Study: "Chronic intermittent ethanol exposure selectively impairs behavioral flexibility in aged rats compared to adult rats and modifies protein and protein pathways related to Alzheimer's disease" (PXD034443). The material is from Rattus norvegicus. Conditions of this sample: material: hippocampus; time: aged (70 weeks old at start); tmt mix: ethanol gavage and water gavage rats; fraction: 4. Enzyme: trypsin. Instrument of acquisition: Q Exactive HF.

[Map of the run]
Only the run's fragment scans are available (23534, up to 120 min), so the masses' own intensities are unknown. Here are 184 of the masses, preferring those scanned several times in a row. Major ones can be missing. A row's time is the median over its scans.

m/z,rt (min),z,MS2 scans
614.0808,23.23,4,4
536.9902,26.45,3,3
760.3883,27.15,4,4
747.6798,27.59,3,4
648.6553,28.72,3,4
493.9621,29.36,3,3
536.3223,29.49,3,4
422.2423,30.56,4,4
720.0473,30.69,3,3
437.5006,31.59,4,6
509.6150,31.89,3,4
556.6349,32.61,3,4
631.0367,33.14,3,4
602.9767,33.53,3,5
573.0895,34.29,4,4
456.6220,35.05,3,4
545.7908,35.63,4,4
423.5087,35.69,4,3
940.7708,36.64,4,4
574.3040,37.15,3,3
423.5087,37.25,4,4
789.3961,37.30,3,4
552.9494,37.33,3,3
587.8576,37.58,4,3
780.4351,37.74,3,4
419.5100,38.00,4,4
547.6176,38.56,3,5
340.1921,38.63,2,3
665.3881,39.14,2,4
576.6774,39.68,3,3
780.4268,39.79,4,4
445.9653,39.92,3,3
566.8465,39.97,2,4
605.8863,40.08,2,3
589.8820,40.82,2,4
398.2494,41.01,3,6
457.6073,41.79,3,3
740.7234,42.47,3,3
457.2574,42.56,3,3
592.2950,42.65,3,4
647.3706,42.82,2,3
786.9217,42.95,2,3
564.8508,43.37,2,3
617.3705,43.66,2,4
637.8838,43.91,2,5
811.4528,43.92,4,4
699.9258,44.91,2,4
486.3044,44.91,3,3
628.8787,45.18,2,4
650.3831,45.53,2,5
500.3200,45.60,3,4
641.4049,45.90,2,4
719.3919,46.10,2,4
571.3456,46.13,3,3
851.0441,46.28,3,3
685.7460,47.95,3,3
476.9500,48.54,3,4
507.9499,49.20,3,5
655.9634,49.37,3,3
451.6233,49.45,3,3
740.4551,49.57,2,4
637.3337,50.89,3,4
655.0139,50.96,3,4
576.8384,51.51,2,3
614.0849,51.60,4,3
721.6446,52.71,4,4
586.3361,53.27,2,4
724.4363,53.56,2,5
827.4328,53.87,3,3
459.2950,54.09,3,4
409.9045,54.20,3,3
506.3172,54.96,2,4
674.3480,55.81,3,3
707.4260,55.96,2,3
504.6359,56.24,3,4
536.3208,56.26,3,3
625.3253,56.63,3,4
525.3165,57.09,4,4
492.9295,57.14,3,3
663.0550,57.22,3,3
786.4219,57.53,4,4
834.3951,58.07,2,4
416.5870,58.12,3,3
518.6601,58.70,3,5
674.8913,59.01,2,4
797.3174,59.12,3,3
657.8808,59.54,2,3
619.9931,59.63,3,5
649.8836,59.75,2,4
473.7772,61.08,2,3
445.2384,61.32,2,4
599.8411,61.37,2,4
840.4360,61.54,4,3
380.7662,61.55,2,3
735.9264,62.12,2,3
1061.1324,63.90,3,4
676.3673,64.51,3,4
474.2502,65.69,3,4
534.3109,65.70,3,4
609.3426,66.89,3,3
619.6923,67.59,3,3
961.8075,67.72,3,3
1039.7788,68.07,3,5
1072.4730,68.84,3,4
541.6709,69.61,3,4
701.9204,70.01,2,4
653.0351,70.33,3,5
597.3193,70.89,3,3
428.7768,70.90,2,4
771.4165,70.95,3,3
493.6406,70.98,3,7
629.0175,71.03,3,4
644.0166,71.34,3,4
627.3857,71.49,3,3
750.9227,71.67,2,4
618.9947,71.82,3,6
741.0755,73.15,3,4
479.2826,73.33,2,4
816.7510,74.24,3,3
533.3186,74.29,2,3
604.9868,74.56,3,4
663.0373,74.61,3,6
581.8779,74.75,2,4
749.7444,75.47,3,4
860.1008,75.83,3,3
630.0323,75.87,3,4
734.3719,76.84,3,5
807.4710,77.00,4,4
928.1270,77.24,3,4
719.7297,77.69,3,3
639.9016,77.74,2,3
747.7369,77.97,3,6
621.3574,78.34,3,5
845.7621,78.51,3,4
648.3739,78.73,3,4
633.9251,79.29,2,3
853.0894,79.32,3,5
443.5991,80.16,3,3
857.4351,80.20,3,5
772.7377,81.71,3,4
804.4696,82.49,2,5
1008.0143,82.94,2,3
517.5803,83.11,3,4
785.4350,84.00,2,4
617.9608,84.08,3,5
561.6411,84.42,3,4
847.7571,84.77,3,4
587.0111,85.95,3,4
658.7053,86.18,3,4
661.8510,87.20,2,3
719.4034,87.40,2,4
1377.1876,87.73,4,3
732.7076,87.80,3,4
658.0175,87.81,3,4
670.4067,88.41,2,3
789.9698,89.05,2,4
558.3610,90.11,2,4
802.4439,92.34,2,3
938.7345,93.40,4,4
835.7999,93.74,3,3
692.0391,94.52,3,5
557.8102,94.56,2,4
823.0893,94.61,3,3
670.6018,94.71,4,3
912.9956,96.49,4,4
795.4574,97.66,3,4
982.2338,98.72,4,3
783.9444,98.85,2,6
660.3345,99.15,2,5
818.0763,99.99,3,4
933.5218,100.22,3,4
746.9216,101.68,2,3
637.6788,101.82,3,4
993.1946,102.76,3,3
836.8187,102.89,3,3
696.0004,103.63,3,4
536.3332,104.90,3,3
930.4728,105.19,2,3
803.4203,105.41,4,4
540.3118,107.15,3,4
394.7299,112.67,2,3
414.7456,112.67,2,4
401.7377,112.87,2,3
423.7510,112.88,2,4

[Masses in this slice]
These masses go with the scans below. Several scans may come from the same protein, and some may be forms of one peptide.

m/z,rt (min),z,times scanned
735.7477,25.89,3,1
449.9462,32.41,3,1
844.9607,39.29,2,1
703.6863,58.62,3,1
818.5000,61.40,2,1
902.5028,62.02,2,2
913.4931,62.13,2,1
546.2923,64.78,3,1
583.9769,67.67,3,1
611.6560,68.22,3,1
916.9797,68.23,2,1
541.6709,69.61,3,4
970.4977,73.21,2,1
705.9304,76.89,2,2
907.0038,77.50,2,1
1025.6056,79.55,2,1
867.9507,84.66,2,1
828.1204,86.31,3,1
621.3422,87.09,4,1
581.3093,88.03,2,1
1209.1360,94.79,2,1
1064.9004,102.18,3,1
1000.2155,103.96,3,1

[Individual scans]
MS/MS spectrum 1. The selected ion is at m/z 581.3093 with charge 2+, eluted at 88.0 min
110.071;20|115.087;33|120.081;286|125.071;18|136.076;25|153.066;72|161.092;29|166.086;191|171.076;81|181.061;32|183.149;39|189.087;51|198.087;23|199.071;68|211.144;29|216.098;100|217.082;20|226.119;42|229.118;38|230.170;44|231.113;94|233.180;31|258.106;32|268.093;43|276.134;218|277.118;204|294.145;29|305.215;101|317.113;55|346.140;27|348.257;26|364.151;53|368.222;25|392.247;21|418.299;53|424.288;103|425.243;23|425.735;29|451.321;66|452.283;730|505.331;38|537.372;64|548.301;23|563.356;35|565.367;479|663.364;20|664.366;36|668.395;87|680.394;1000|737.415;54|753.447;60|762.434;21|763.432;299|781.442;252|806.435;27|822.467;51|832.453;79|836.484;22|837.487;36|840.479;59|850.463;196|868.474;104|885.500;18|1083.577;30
Candidate: [+304.2071]-FIDTSQF
Chance of being right: 0.99
Source protein: Mitochondrial import inner membrane translocase subunit Tim8 A (Timm8a, Q9WVA1)
Peak identities:
680.394  b3
452.283  b1
565.367  b2
763.432  b4-H2O
120.081  immonium F
781.442  b4
276.134  y2-H2O
277.118  y2-NH3
850.463  b5-H2O
166.086  y1
868.474  b5
424.288  a1
305.215  whole tag
216.098  internal-SQ
171.076  internal-TS-H2O
199.071  internal-DT-H2O
537.372  a2
753.447  a4
840.479  a5
364.151  y3-NH3
189.087  internal-TS
229.118  internal-ID
161.092  internal-TS-CO
294.145  y2
198.087  internal-SQ-H2O
217.082  internal-DT

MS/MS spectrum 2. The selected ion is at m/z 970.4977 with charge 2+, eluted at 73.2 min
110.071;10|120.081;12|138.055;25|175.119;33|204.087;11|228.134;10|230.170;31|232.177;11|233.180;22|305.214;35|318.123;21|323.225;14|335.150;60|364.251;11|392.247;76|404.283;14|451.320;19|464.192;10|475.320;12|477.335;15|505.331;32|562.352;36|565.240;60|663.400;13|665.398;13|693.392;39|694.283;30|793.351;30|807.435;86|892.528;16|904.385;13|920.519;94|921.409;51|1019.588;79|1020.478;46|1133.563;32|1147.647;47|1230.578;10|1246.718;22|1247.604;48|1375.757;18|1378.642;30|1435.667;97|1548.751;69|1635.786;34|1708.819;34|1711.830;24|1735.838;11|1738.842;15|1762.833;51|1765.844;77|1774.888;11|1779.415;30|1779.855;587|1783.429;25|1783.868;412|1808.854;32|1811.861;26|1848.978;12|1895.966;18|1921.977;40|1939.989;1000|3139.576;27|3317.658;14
Candidate: [+304.2071]-SLGMNLVQVETEC[+57.0215]R
Chance of being right: 0.99
Source protein: Coiled-coil domain-containing protein 22 (Ccdc22, P86182)
Peak identities:
1939.989  precursor
1435.667  y12
920.519  b6
807.435  b5
1019.588  b7
392.247  b1
1548.751  y13
335.150  y2
565.240  y4
921.409  y7
1247.604  y10
1147.647  b8
1020.478  y8
693.392  b4
562.352  b3
305.214  whole tag
175.119  y1
1133.563  y9
505.331  b2
694.283  y5
1378.642  y11
793.351  y6
1246.718  b9
318.123  y2-NH3
1375.757  b10
892.528  a6
477.335  a2
904.385  y7-NH3
665.398  a4
364.251  a1
1230.578  y10-NH3
464.192  y3

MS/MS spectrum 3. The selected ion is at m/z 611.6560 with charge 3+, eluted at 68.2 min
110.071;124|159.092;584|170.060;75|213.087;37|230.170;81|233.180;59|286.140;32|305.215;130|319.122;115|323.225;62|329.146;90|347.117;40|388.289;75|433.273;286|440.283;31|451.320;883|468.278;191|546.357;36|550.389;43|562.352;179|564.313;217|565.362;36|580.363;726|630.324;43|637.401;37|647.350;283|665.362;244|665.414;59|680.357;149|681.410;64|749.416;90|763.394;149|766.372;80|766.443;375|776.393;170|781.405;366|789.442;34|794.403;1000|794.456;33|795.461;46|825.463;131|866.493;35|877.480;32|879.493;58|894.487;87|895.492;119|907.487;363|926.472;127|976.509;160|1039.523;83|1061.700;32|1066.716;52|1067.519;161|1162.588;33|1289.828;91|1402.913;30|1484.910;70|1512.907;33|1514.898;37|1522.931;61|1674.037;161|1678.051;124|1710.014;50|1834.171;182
Candidate: [+304.2071]-QMTELC[+57.0215]WEK[+304.2071]
Chance of being right: 0.99
Source protein: Mitochondrial import inner membrane translocase subunit Tim8 A (Timm8a, Q9WVA1)
Peak identities:
794.403  b4
451.320  y1
580.363  y2
159.092  immonium W
766.443  y3
907.487  b5
433.273  b1
647.350  b3-H2O
665.362  b3
564.313  b2
562.352  y2-H2O
776.393  b4-H2O
1067.519  b6
305.215  whole tag
926.472  y4
319.122  internal-C[+57.0215]W-CO
749.416  y3-NH3
1039.523  a6
879.493  a5
347.117  internal-C[+57.0215]W

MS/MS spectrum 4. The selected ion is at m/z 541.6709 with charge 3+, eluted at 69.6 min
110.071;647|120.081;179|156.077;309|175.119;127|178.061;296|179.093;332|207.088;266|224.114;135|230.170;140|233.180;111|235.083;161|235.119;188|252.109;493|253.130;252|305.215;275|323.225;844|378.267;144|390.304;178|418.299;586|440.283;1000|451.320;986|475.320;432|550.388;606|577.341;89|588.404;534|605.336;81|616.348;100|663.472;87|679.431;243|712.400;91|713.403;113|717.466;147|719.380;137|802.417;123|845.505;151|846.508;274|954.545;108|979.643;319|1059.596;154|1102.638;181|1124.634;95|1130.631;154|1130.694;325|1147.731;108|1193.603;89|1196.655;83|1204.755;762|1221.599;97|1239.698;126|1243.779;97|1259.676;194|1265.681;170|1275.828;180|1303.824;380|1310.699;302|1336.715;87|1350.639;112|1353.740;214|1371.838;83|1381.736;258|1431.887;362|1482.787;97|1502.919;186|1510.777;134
Candidate: [+304.2071]-IGLQEVEVK[+304.2071]
Chance of being right: 0.99
Source protein: Complement C3 (C3, P01026)
Peak identities:
451.320  y1
550.388  y2
418.299  b1
588.404  b3
475.320  b2
305.215  whole tag
679.431  y3
390.304  a1
845.505  b5

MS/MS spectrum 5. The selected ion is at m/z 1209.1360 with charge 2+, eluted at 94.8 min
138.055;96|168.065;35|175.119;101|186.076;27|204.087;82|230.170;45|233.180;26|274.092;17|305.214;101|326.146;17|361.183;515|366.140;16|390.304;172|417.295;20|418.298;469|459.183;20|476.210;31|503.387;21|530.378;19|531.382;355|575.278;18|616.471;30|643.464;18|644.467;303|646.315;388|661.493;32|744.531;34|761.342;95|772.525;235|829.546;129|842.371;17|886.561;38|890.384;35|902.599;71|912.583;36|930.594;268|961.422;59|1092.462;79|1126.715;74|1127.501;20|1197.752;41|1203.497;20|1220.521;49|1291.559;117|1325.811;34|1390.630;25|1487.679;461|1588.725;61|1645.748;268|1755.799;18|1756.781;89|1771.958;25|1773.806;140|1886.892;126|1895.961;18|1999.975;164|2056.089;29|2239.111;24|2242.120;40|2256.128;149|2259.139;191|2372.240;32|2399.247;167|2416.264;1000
Candidate: [+304.2071]-ILLQGTPVAQMAEDAVDGER
Chance of being right: 0.99
Source protein: Complement C3 (C3, P01026)
Peak identities:
361.183  y3
418.298  b1
1487.679  y14
646.315  y6
531.382  b2
644.467  b3
930.594  b6
1645.748  y16
772.525  b4
390.304  a1
1999.975  y19
1773.806  y17
829.546  b5
1886.892  y18
1291.559  y12
175.119  y1
305.214  whole tag
761.342  y7
1756.781  y17-NH3
1092.462  y10
1126.715  b8
902.599  a6
1588.725  y15
961.422  y9
1220.521  y11
1197.752  b9
912.583  b6-H2O
890.384  y8
744.531  a4
1325.811  b10
476.210  y4
616.471  a3
1771.958  b14
1390.630  y13
503.387  a2
1203.497  y11-NH3
459.183  y4-NH3
575.278  y5
1755.799  y17-H2O

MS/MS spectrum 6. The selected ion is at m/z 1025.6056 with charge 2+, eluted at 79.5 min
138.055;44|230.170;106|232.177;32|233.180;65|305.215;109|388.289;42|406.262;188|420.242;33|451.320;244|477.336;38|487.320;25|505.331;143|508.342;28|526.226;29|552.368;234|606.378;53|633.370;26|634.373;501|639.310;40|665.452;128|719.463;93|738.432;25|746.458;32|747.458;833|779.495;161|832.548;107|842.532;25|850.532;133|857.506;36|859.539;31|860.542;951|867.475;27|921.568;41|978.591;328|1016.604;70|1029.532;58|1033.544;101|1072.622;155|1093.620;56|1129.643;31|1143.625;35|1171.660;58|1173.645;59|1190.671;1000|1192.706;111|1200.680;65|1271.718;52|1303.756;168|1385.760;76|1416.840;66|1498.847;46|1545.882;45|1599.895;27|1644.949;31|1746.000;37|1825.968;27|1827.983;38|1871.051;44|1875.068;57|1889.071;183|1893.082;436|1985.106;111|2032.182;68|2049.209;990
Candidate: [+304.2071]-TVELLPDGAANLTK[+304.2071]
Chance of being right: 0.99
Source protein: Coiled-coil domain-containing protein 22 (Ccdc22, P86182)
Peak identities:
1190.671  y9
860.542  b5
747.458  b4
634.373  b3
978.591  y7
451.320  y1
552.368  y2
406.262  b1
1303.756  y10
779.495  y4
1072.622  b7
505.331  b2
850.532  y5
665.452  y3
305.215  whole tag
832.548  a5
719.463  a4
1385.760  b11
1016.604  precursor-H2O(2+)
1416.840  y11
1200.680  b9
1173.645  y9-NH3
1093.620  y8
606.378  a3
1271.718  b10
1498.847  b12
1545.882  y12
921.568  y6
477.336  a2
1644.949  y13
1129.643  b8
526.226  internal-PDGAAN
1599.895  b13
487.320  b2-H2O
842.532  b5-H2O

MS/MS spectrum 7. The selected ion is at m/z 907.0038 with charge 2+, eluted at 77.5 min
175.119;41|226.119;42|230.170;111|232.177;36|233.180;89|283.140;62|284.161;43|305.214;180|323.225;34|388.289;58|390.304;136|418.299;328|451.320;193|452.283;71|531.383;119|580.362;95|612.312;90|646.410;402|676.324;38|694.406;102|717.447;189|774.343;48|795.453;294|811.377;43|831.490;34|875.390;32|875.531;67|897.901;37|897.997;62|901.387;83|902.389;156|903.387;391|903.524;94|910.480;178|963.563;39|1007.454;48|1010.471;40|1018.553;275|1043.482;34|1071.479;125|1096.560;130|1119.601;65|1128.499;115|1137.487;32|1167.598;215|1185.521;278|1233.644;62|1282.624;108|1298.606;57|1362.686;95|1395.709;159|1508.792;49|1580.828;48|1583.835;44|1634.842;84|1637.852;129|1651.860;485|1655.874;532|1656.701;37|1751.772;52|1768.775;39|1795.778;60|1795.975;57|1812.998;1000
Candidate: [+304.2071]-ILDAWDTNEK[+304.2071]
Chance of being right: 0.99
Source protein: Protein phosphatase 6, regulatory subunit 3 (Ppp6r3, A0ABK0LZ23)
Peak identities:
1812.998  precursor
646.410  b3
418.299  b1
795.453  y4
1018.553  b6
1167.598  y7
451.320  y1
717.447  b4
305.214  whole tag
910.480  y5
1395.709  y9
390.304  a1
1096.560  y6
531.383  b2
1282.624  y8
694.406  y3
1362.686  b9
580.362  y2
903.524  b5
875.531  a5
1119.601  b7
897.997  precursor-H2O(2+)
1233.644  b8

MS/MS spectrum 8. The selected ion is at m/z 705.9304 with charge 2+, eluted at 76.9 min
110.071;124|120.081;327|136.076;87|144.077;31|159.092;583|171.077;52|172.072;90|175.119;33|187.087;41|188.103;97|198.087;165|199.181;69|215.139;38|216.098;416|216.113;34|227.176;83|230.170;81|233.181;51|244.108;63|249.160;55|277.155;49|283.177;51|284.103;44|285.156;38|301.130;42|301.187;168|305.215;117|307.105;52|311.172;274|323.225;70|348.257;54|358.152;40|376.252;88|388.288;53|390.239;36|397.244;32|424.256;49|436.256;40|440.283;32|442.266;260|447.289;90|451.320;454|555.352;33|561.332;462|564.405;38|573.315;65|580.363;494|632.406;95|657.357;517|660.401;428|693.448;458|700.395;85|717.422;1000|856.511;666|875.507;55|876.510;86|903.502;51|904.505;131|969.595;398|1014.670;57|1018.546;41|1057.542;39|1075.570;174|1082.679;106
Candidate: NTLIIYLEK[+304.2071]
Chance of being right: 0.99
Source protein: Complement C3 (C3, P01026)
Peak identities:
856.511  y4
580.363  y2
693.448  y3
451.320  y1
216.098  b2
969.595  y5
311.172  b3-H2O
442.266  b4
301.187  a3
198.087  b2-H2O
305.215  whole tag
1082.679  y6
188.103  a2
136.076  immonium Y
227.176  internal-LI
199.181  internal-LI-CO
249.160  internal-IY-CO
424.256  b4-H2O
277.155  internal-IY
215.139  internal-TL
390.239  internal-IIY
555.352  b5

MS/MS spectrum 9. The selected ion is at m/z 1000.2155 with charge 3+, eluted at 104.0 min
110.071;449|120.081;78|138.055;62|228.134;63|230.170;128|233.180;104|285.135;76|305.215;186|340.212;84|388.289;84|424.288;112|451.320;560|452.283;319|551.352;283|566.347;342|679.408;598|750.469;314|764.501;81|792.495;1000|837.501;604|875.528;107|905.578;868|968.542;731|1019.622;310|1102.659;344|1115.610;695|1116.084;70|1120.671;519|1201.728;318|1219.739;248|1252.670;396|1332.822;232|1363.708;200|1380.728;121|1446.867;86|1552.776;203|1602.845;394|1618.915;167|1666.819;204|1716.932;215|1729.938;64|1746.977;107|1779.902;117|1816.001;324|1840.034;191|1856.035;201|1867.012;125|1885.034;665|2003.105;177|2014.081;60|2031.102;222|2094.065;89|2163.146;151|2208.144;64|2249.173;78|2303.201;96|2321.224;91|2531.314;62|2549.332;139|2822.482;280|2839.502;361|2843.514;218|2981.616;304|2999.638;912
Candidate: [+304.2071]-FVQLINTVLNGDQHFMSALDK[+304.2071]
Chance of being right: 0.99
Source protein: Cullin 2 (Cul2, D4A0H4)
Peak identities:
792.495  b4
905.578  b5
968.542  y6
1115.610  y7
837.501  y5
679.408  b3
451.320  y1
1120.671  b7
110.071  immonium H
1252.670  y8
1102.659  b7-H2O
566.347  y2
452.283  b1
1201.728  b8-H2O
750.469  y4
1019.622  b6
551.352  b2
1219.739  b8
1332.822  b9
2031.102  b15
1666.819  y12
1552.776  y11
1363.708  y9-NH3
305.215  whole tag
2003.105  a15
1618.915  b12
1867.012  b14-NH3
1380.728  y9
1779.902  y13
424.288  a1
1746.977  b13
2303.201  b18-NH3
2094.065  y16
1446.867  b10
764.501  a4
2249.173  b17
120.081  immonium F
285.135  internal-HF
1116.084  b17-H2O(2+)
1729.938  b13-NH3
228.134  internal-VQ
2531.314  b20-NH3
2014.081  b15-NH3

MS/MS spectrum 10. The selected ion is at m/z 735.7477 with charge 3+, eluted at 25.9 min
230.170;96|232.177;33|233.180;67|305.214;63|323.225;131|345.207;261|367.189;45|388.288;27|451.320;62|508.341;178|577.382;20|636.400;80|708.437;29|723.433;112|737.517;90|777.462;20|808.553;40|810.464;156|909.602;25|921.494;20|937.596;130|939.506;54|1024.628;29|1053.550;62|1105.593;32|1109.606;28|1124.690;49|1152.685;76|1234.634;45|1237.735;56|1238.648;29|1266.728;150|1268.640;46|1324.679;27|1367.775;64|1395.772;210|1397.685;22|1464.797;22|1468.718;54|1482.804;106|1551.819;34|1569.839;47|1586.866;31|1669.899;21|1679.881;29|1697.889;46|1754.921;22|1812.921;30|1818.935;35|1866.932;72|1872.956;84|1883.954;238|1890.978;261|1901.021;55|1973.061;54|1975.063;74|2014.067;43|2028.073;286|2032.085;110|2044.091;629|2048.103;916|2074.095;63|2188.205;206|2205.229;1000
Candidate: [+304.2071]-K[+304.2071]AESQNESSQGK[+304.2071]
Chance of being right: 0.99
Source protein: Tousled-like kinase 1 (Tlk1, A0A096MJL4)
Peak identities:
2205.229  precursor
1395.772  b7
508.341  y2
810.464  y5
1266.728  b6
937.596  b3
723.433  y4
1482.804  b8
737.517  b1
636.400  y3
1152.685  b5
1367.775  a7
305.214  whole tag
451.320  y1
1053.550  y7
1468.718  y11
939.506  y6
1124.690  a5
1569.839  b9
1268.640  y9
1697.889  b10
808.553  b2
1551.819  b9-H2O
1679.881  b10-H2O
1024.628  b4
909.602  a3
1754.921  b11
1464.797  b8-H2O
1397.685  y10
1669.899  a10
921.494  y6-H2O

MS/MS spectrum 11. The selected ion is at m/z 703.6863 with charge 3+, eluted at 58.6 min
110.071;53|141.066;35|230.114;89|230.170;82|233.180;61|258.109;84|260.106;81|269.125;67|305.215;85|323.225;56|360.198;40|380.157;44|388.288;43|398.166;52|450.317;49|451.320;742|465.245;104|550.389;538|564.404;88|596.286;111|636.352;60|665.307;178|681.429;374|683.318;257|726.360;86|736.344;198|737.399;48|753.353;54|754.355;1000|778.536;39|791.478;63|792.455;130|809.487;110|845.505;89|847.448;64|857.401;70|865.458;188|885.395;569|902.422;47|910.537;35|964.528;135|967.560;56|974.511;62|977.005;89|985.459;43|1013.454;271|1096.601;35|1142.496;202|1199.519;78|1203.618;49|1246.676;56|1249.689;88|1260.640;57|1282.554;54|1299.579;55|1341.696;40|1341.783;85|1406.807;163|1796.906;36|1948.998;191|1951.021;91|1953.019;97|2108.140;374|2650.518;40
Candidate: [+304.2071]-C[+57.0215]MSAMQEGTQMVK[+304.2071]
Chance of being right: 0.99
Source protein: Phosphoinositide phospholipase C (Plch2, A0A8I6GLE1)
Peak identities:
754.355  b4
451.320  y1
885.395  b5
550.389  y2
681.429  y3
1013.454  b6
683.318  b3
1142.496  b7
736.344  b4-H2O
665.307  b3-H2O
792.455  y4-NH3
596.286  b2
809.487  y4
465.245  b1
230.114  internal-TQ
726.360  a4
305.215  whole tag
258.109  internal-QE
260.106  internal-MQ
1199.519  b8
857.401  a5
791.478  y4-H2O
967.560  y6
1282.554  b9-H2O
985.459  a6
1096.601  y7
910.537  y5

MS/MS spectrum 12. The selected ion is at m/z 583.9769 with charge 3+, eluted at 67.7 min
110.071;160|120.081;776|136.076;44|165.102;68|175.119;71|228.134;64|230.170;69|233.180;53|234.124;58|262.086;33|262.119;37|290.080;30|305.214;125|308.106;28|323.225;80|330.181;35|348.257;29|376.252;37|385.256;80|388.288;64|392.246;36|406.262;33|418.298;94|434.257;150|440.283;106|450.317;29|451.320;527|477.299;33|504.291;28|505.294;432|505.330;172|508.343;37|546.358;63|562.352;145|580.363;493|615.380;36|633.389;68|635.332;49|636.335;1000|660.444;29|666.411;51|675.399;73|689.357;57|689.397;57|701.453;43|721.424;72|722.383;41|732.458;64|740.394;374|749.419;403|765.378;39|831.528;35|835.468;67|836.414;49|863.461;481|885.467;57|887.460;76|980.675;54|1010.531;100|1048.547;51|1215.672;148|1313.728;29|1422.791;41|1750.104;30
Candidate: [+304.2071]-EAMLNFC[+57.0215]EK[+304.2071]
Chance of being right: 0.99
Source protein: Leiomodin-1 (Lmod1, A0A0G2K0D3)
Peak identities:
636.335  b3
120.081  immonium F
451.320  y1
580.363  y2
863.461  b5
505.294  b2
749.419  b4
740.394  y3
434.257  b1
562.352  y2-H2O
305.214  whole tag
1010.531  b6
887.460  y4
721.424  a4
835.468  a5
228.134  internal-LN
234.124  internal-NF-CO
722.383  y3-H2O
262.119  internal-NF
406.262  a1
262.086  internal-C[+57.0215]E-CO
477.299  a2
290.080  internal-C[+57.0215]E
308.106  internal-FC[+57.0215]

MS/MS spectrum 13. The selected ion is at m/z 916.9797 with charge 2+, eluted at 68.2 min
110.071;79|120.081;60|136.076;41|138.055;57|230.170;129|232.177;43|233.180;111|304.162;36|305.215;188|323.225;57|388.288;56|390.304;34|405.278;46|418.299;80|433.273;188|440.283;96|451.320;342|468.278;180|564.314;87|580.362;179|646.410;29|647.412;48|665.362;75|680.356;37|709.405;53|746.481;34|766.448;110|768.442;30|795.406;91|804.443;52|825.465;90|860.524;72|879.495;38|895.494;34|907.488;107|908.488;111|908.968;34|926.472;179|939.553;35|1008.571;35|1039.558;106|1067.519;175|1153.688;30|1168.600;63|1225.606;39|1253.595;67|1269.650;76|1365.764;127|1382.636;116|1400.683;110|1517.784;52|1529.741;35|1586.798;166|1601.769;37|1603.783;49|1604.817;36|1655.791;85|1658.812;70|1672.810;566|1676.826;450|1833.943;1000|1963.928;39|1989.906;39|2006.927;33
Same neutral mass as scan 3, at another charge and at about the same time. Recurring here: that scan's b2, b3, b5, b6, y1, y2, y3 and y4.
Candidate: [+304.2071]-QMTELC[+57.0215]WEK[+304.2071]
Chance of being right: 0.99
Source protein: Mitochondrial import inner membrane translocase subunit Tim8 A (Timm8a, Q9WVA1)
Peak identities:
451.320  y1
305.215  whole tag
433.273  b1
580.362  y2
926.472  y4
1067.519  b6
1382.636  b8
908.488  b5 13C
766.448  y3
1400.683  y8
907.488  b5
1039.558  y5
564.314  b2
1269.650  y7
665.362  b3
1253.595  b7
1168.600  y6
405.278  a1
1225.606  a7
879.495  a5

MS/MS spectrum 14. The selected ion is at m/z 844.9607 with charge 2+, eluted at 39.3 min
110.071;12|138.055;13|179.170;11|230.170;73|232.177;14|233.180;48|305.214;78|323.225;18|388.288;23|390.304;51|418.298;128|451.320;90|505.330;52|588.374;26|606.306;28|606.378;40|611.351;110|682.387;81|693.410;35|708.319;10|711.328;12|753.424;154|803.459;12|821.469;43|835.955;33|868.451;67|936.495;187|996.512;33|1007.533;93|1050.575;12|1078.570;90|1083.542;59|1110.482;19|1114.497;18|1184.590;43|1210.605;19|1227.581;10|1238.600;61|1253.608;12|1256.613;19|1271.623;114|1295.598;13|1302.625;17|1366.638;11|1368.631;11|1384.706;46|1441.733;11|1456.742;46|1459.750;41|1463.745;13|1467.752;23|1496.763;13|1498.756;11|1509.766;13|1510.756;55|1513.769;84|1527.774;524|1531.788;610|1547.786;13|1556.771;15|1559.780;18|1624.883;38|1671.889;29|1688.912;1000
Candidate: [+304.2071]-LSTSQDAAC[+57.0215]K[+304.2071]
Chance of being right: 0.99
Source protein: Protein phosphatase 6, regulatory subunit 3 (Ppp6r3, A0ABK0LZ23)
Peak identities:
1688.912  precursor
936.495  b6
753.424  y4
418.298  b1
1271.623  y9
611.351  y2
1007.533  b7
1078.570  b8
451.320  y1
682.387  y3
305.214  whole tag
868.451  y5
1238.600  b9
1083.542  y7
505.330  b2
390.304  a1
821.469  b5
1184.590  y8
606.378  b3
693.410  b4
996.512  y6
835.955  precursor-H2O(2+)
1210.605  a9
1253.608  y9-H2O
1050.575  a8
803.459  b5-H2O

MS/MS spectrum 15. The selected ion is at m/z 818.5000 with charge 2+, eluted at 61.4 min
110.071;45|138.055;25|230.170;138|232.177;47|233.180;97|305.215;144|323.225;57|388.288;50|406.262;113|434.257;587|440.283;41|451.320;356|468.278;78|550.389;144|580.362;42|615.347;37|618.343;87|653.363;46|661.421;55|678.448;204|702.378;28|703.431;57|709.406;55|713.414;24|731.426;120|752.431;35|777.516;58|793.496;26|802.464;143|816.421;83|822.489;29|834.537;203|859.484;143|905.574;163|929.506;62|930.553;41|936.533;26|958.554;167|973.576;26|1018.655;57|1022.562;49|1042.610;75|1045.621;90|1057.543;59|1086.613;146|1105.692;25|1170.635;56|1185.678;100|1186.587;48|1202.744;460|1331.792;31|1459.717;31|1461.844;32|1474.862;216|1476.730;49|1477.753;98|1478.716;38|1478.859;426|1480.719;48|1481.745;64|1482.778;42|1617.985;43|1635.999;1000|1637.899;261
Candidate: [+304.2071]-EPSLAGVQVK[+304.2071]
Chance of being right: 0.99
Source protein: Histone deacetylase 4 (Hdac4, Q99P99)
Peak identities:
1635.999  precursor
434.257  b1
1202.744  y9
451.320  y1
678.448  y3
834.537  y5
958.554  b7
905.574  y6
1086.613  b8
550.389  y2
305.215  whole tag
859.484  b6
802.464  b5
731.426  b4
406.262  a1
1185.678  b9
618.343  b3
777.516  y4
1018.655  y7
703.431  a4
661.421  y3-NH3
930.553  a7
1105.692  y8
713.414  b4-H2O
Looks chimeric with: [+304.2071]-YFSNIEEK[+304.2071], charge 2, m/z 819.46; its peaks: y2 580.362, b2 615.347, b3 702.378, y3 709.406, b4 816.421, y4 822.489, b5 929.506, y5 936.533, y7 1170.635

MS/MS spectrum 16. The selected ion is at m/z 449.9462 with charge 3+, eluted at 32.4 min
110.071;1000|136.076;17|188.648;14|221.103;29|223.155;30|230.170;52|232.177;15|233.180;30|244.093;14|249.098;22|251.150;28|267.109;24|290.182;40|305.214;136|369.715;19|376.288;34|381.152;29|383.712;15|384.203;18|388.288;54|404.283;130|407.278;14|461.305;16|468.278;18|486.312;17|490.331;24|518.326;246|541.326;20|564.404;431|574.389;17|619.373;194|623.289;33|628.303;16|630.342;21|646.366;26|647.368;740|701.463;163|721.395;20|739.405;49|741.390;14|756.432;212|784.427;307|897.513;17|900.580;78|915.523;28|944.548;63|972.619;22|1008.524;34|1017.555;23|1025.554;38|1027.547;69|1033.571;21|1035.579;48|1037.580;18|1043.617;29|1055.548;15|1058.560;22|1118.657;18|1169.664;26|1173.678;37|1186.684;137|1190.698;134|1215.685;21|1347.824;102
Candidate: none found

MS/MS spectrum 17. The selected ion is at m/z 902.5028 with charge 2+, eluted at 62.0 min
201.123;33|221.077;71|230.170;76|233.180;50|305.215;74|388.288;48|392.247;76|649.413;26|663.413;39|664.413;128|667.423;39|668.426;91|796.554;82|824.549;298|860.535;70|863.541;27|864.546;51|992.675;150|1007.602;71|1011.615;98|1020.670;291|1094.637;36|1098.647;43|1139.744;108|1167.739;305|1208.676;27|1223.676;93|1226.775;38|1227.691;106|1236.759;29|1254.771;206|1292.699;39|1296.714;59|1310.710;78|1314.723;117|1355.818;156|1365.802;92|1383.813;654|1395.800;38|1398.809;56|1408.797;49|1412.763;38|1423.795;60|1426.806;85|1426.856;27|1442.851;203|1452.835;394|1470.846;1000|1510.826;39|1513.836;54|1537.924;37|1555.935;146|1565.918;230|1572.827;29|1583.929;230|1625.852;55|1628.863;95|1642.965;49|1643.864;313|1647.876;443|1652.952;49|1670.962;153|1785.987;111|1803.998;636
Candidate: [+304.2071]-SK[+304.2071]PVFSESLSD
Chance of being right: 0.99
Source protein: Mitochondrial import inner membrane translocase subunit Tim8 A (Timm8a, Q9WVA1)
Peak identities:
1470.846  b8
1383.813  b7
1803.998  precursor
1452.835  b8-H2O
1167.739  b5
824.549  b2
1020.670  b4
1565.918  b9-H2O
1583.929  b9
1254.771  b6
1442.851  a8
1355.818  a7
1670.962  b10
992.675  a4
1555.935  a9
1139.744  a5
1365.802  b7-H2O
796.554  a2
392.247  b1
305.215  whole tag
221.077  y2
1642.965  a10
1652.952  b10-H2O
1412.763  y10
1226.775  a6
201.123  internal-SL
1236.759  b6-H2O

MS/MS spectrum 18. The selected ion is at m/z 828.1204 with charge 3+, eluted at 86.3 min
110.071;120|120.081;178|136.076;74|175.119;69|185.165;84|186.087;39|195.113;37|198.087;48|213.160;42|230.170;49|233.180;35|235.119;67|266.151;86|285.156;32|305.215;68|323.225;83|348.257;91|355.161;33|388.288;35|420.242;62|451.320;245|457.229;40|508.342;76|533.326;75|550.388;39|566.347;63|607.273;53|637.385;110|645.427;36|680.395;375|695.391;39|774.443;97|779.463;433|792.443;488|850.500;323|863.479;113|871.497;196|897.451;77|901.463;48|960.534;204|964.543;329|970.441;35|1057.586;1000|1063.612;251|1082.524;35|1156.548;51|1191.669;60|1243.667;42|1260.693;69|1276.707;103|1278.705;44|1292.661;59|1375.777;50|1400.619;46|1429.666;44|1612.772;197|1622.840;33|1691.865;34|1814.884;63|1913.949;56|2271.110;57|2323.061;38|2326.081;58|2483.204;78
Candidate: [+304.2071]-DLFVANVQSFPPAPEDK[+304.2071]
Chance of being right: 0.99
Source protein: Beta-arrestin-1 (Arrb1, P29066)
Peak identities:
1057.586  y7
792.443  y4
779.463  b4
680.395  b3
964.543  b6
850.500  b5
1063.612  b7
451.320  y1
960.534  y6
120.081  immonium F
863.479  y5
266.151  internal-PPA
533.326  b2
1260.693  b9-H2O
305.215  whole tag
566.347  y2
420.242  b1
1191.669  b8
607.273  internal-PPAPED
1278.705  b9
695.391  y3
186.087  internal-AN
195.113  internal-PP
285.156  internal-VAN

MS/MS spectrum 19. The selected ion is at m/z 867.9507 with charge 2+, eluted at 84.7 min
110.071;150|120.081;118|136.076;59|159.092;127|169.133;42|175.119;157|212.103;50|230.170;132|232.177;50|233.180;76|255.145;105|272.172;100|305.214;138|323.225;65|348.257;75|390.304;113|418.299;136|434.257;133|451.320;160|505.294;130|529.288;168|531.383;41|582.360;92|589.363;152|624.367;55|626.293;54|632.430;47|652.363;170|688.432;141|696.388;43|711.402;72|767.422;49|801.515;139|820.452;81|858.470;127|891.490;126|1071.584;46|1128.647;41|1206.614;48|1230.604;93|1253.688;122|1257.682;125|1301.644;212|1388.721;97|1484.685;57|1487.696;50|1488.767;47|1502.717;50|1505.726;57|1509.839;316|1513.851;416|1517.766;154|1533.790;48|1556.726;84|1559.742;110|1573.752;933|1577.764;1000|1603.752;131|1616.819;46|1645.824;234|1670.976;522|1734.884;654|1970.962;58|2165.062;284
Candidate: [+304.2071]-EAFPAAWEAWPR
Chance of being right: 0.99
Source protein: SH2 domain containing 5 (Sh2d5, A0A096MJD8)
Peak identities:
1734.884  precursor
1301.644  y11
652.363  b3
529.288  y4
175.119  y1
305.214  whole tag
434.257  b1
505.294  b2
159.092  immonium W
891.490  b6
120.081  immonium F
255.145  y2-NH3
272.172  y2
1230.604  y10
820.452  b5
624.367  a3
1206.614  b8

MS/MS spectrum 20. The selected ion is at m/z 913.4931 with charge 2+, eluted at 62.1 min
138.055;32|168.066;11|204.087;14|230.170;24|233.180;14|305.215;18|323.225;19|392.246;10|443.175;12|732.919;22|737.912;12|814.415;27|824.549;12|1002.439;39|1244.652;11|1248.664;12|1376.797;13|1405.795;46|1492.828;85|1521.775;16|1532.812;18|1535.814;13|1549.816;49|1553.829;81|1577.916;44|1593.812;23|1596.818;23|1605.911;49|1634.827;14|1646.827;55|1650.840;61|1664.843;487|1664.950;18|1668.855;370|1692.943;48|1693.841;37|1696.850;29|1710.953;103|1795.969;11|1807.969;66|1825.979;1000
Candidate: [+304.2071]-SK[+304.2071]PVFSESLSD + a sodium ion in place of a proton (+21.982 Da) (site open)
Chance of being right: 0.40
Competing matches: something else (prob. 0.60)
Source protein: Mitochondrial import inner membrane translocase subunit Tim8 A (Timm8a, Q9WVA1), if the peptide is right
Peak identities:
1825.979  precursor
1492.828  b8
1605.911  b9
1692.943  b10
1405.795  b7
1577.916  a9
1002.439  y9
305.215  whole tag
1664.950  a10
824.549  b2
737.912  b8-H2O(2+)
392.246  b1

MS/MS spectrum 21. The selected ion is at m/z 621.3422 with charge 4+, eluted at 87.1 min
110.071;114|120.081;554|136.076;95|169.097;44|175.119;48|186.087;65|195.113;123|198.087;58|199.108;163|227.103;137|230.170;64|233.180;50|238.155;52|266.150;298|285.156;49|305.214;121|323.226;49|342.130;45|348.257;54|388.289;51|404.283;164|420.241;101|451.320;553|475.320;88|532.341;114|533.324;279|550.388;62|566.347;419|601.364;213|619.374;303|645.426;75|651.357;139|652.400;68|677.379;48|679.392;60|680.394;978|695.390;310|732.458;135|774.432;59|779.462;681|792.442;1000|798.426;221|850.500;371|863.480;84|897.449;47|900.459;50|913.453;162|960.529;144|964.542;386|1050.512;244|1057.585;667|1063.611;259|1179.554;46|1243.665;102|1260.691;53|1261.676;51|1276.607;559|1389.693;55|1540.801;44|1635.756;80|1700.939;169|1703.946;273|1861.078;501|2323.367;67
Same neutral mass as scan 18, in a different charge state. Recurring here: scan 18's b7, y1, y2, y3, y4, y5, y6 and y7.
Candidate: [+304.2071]-DLFVANVQSFPPAPEDK[+304.2071]
Chance of being right: 0.99
Source protein: Beta-arrestin-1 (Arrb1, P29066)
Peak identities:
792.442  y4
680.394  b3
779.462  b4
1057.585  y7
120.081  immonium F
451.320  y1
566.347  y2
964.542  b6
850.500  b5
695.390  y3
266.150  internal-PPA
533.324  b2
1063.611  b7
199.108  internal-PE-CO
960.529  y6
227.103  internal-PE
195.113  internal-PP
305.214  whole tag
420.241  b1
863.480  y5
652.400  a3
186.087  internal-AN
774.432  y4-H2O
1260.691  b9-H2O
1261.676  b9-NH3
285.156  internal-VAN
677.379  y3-H2O
342.130  internal-PED
169.097  internal-PA

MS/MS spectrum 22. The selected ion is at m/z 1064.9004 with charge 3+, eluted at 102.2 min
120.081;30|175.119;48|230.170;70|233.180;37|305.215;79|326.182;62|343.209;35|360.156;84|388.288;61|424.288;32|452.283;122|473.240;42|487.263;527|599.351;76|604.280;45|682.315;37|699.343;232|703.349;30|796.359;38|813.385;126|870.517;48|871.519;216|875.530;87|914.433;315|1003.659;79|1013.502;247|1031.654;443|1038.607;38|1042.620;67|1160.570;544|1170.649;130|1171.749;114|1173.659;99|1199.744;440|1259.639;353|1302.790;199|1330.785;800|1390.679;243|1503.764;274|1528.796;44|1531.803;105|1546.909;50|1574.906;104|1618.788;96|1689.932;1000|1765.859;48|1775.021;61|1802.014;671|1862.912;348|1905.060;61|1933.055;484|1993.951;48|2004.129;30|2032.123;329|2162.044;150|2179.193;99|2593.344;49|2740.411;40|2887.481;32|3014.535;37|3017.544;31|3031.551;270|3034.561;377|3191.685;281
Candidate: [+304.2071]-FFK[+304.2071]PAMPFDLMVFVTNPDGSPAR
Chance of being right: 0.99
Source protein: Complement C3 (C3, P01026)
Peak identities:
1689.932  b9
1330.785  b6
1160.570  y11
487.263  y5
1031.654  b3
1199.744  b5
1259.639  y12
1862.912  y17
914.433  y9
1503.764  y14
1013.502  y10
1390.679  y13
699.343  y7
1302.790  a6
2162.044  y20
813.385  y8
452.283  b1
1171.749  a5
1574.906  b8
1618.788  y15
360.156  internal-PFD
305.215  whole tag
1003.659  a3
599.351  b2
326.182  y3-NH3
1546.909  a8
1993.951  y18
1765.859  y16
175.119  y1
604.280  internal-PFDLM
473.240  internal-PFDL
796.359  y8-NH3
682.315  y7-NH3
343.209  y3
424.288  a1
120.081  immonium F
703.349  internal-PFDLMV

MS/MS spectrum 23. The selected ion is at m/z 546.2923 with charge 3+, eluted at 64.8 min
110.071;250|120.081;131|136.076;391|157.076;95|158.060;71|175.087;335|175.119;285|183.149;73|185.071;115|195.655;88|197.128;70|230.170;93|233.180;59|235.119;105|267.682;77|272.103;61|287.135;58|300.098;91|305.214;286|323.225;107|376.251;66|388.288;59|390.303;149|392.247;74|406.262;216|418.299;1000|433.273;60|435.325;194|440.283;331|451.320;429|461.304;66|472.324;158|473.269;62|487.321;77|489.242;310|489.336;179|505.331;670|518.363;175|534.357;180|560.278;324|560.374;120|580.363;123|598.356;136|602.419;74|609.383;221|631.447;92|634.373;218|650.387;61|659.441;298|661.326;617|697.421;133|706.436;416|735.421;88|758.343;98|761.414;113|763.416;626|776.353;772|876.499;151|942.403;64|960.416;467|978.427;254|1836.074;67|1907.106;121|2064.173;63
Candidate: [+304.2071]-LQIW[+15.9949]DTAGQER
Chance of being right: 0.65
Competing matches: [+304.2071]-LQLW[+15.9949]DTAGQER (prob. 0.25); something else (prob. 0.10)
Source protein: Ras-related protein Rab-3A (Rab3a, P63012) (or a close relative)
Peak identities for the first candidate:
418.299  b1
776.353  y7
661.326  y6
960.416  y8-H2O
560.278  y5
489.242  y4
659.441  b3
305.214  whole tag
175.119  y1
978.427  y8
518.363  a2
390.303  a1
758.343  y7-H2O
631.447  a3
287.135  y2-NH3

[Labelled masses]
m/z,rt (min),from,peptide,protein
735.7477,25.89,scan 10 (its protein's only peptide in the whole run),[+304.2071]-K[+304.2071]AESQNESSQGK[+304.2071],Tlk1 (rests on one peptide)
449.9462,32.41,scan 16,unassigned,-
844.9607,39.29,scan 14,[+304.2071]-LSTSQDAAC[+57.0215]K[+304.2071],Ppp6r3
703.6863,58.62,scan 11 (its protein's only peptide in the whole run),[+304.2071]-C[+57.0215]MSAMQEGTQMVK[+304.2071],Plch2 (rests on one peptide)
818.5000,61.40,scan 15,[+304.2071]-EPSLAGVQVK[+304.2071],Hdac4
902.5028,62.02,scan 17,[+304.2071]-SK[+304.2071]PVFSESLSD,Timm8a
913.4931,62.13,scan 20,"[+304.2071]-SK[+304.2071]PVFSESLSD and a sodium ion in place of a proton (+21.982 Da), position not fixed by the fragments (only a guess)","Timm8a, if the peptide is right"
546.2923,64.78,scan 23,[+304.2071]-LQIW[+15.9949]DTAGQER (I or L uncertain),Rab3a (or a close relative)
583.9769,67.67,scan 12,[+304.2071]-EAMLNFC[+57.0215]EK[+304.2071],Lmod1
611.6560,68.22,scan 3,[+304.2071]-QMTELC[+57.0215]WEK[+304.2071],Timm8a
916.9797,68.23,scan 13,[+304.2071]-QMTELC[+57.0215]WEK[+304.2071],Timm8a
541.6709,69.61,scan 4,[+304.2071]-IGLQEVEVK[+304.2071],C3
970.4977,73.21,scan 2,[+304.2071]-SLGMNLVQVETEC[+57.0215]R,Ccdc22
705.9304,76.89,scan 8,NTLIIYLEK[+304.2071],C3
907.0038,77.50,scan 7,[+304.2071]-ILDAWDTNEK[+304.2071],Ppp6r3
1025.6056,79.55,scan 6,[+304.2071]-TVELLPDGAANLTK[+304.2071],Ccdc22
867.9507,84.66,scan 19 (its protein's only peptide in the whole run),[+304.2071]-EAFPAAWEAWPR,Sh2d5 (rests on one peptide)
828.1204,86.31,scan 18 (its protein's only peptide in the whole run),[+304.2071]-DLFVANVQSFPPAPEDK[+304.2071],Arrb1 (rests on one peptide)
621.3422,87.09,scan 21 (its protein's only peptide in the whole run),[+304.2071]-DLFVANVQSFPPAPEDK[+304.2071],Arrb1 (rests on one peptide)
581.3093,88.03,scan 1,[+304.2071]-FIDTSQF,Timm8a
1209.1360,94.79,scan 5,[+304.2071]-ILLQGTPVAQMAEDAVDGER,C3
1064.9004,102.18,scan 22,[+304.2071]-FFK[+304.2071]PAMPFDLMVFVTNPDGSPAR,C3
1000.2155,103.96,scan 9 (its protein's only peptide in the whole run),[+304.2071]-FVQLINTVLNGDQHFMSALDK[+304.2071],Cul2 (rests on one peptide)

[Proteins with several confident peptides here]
- Scans 1, 3, 13 and 17: 3 peptides of Mitochondrial import inner membrane translocase subunit Tim8 A (Timm8a, Q9WVA1). These scans cover residues 38-46, 70-76 and 87-97 of its 97 residues. Scan 20 may belong here too.
- Scans 2 and 6: 2 peptides of Coiled-coil domain-containing protein 22 (Ccdc22, P86182). These scans cover residues 357-370 and 389-402 of its 627 residues.
- Scans 4, 5, 8 and 22: 4 peptides of Complement C3 (C3, P01026). These scans cover residues 363-385, 905-913, 980-999 and 1442-1450 of its 1663 residues.
- Scans 7 and 14: 2 peptides of Protein phosphatase 6, regulatory subunit 3 (Ppp6r3, A0ABK0LZ23). These scans cover residues 437-446 and 828-837 of its 879 residues.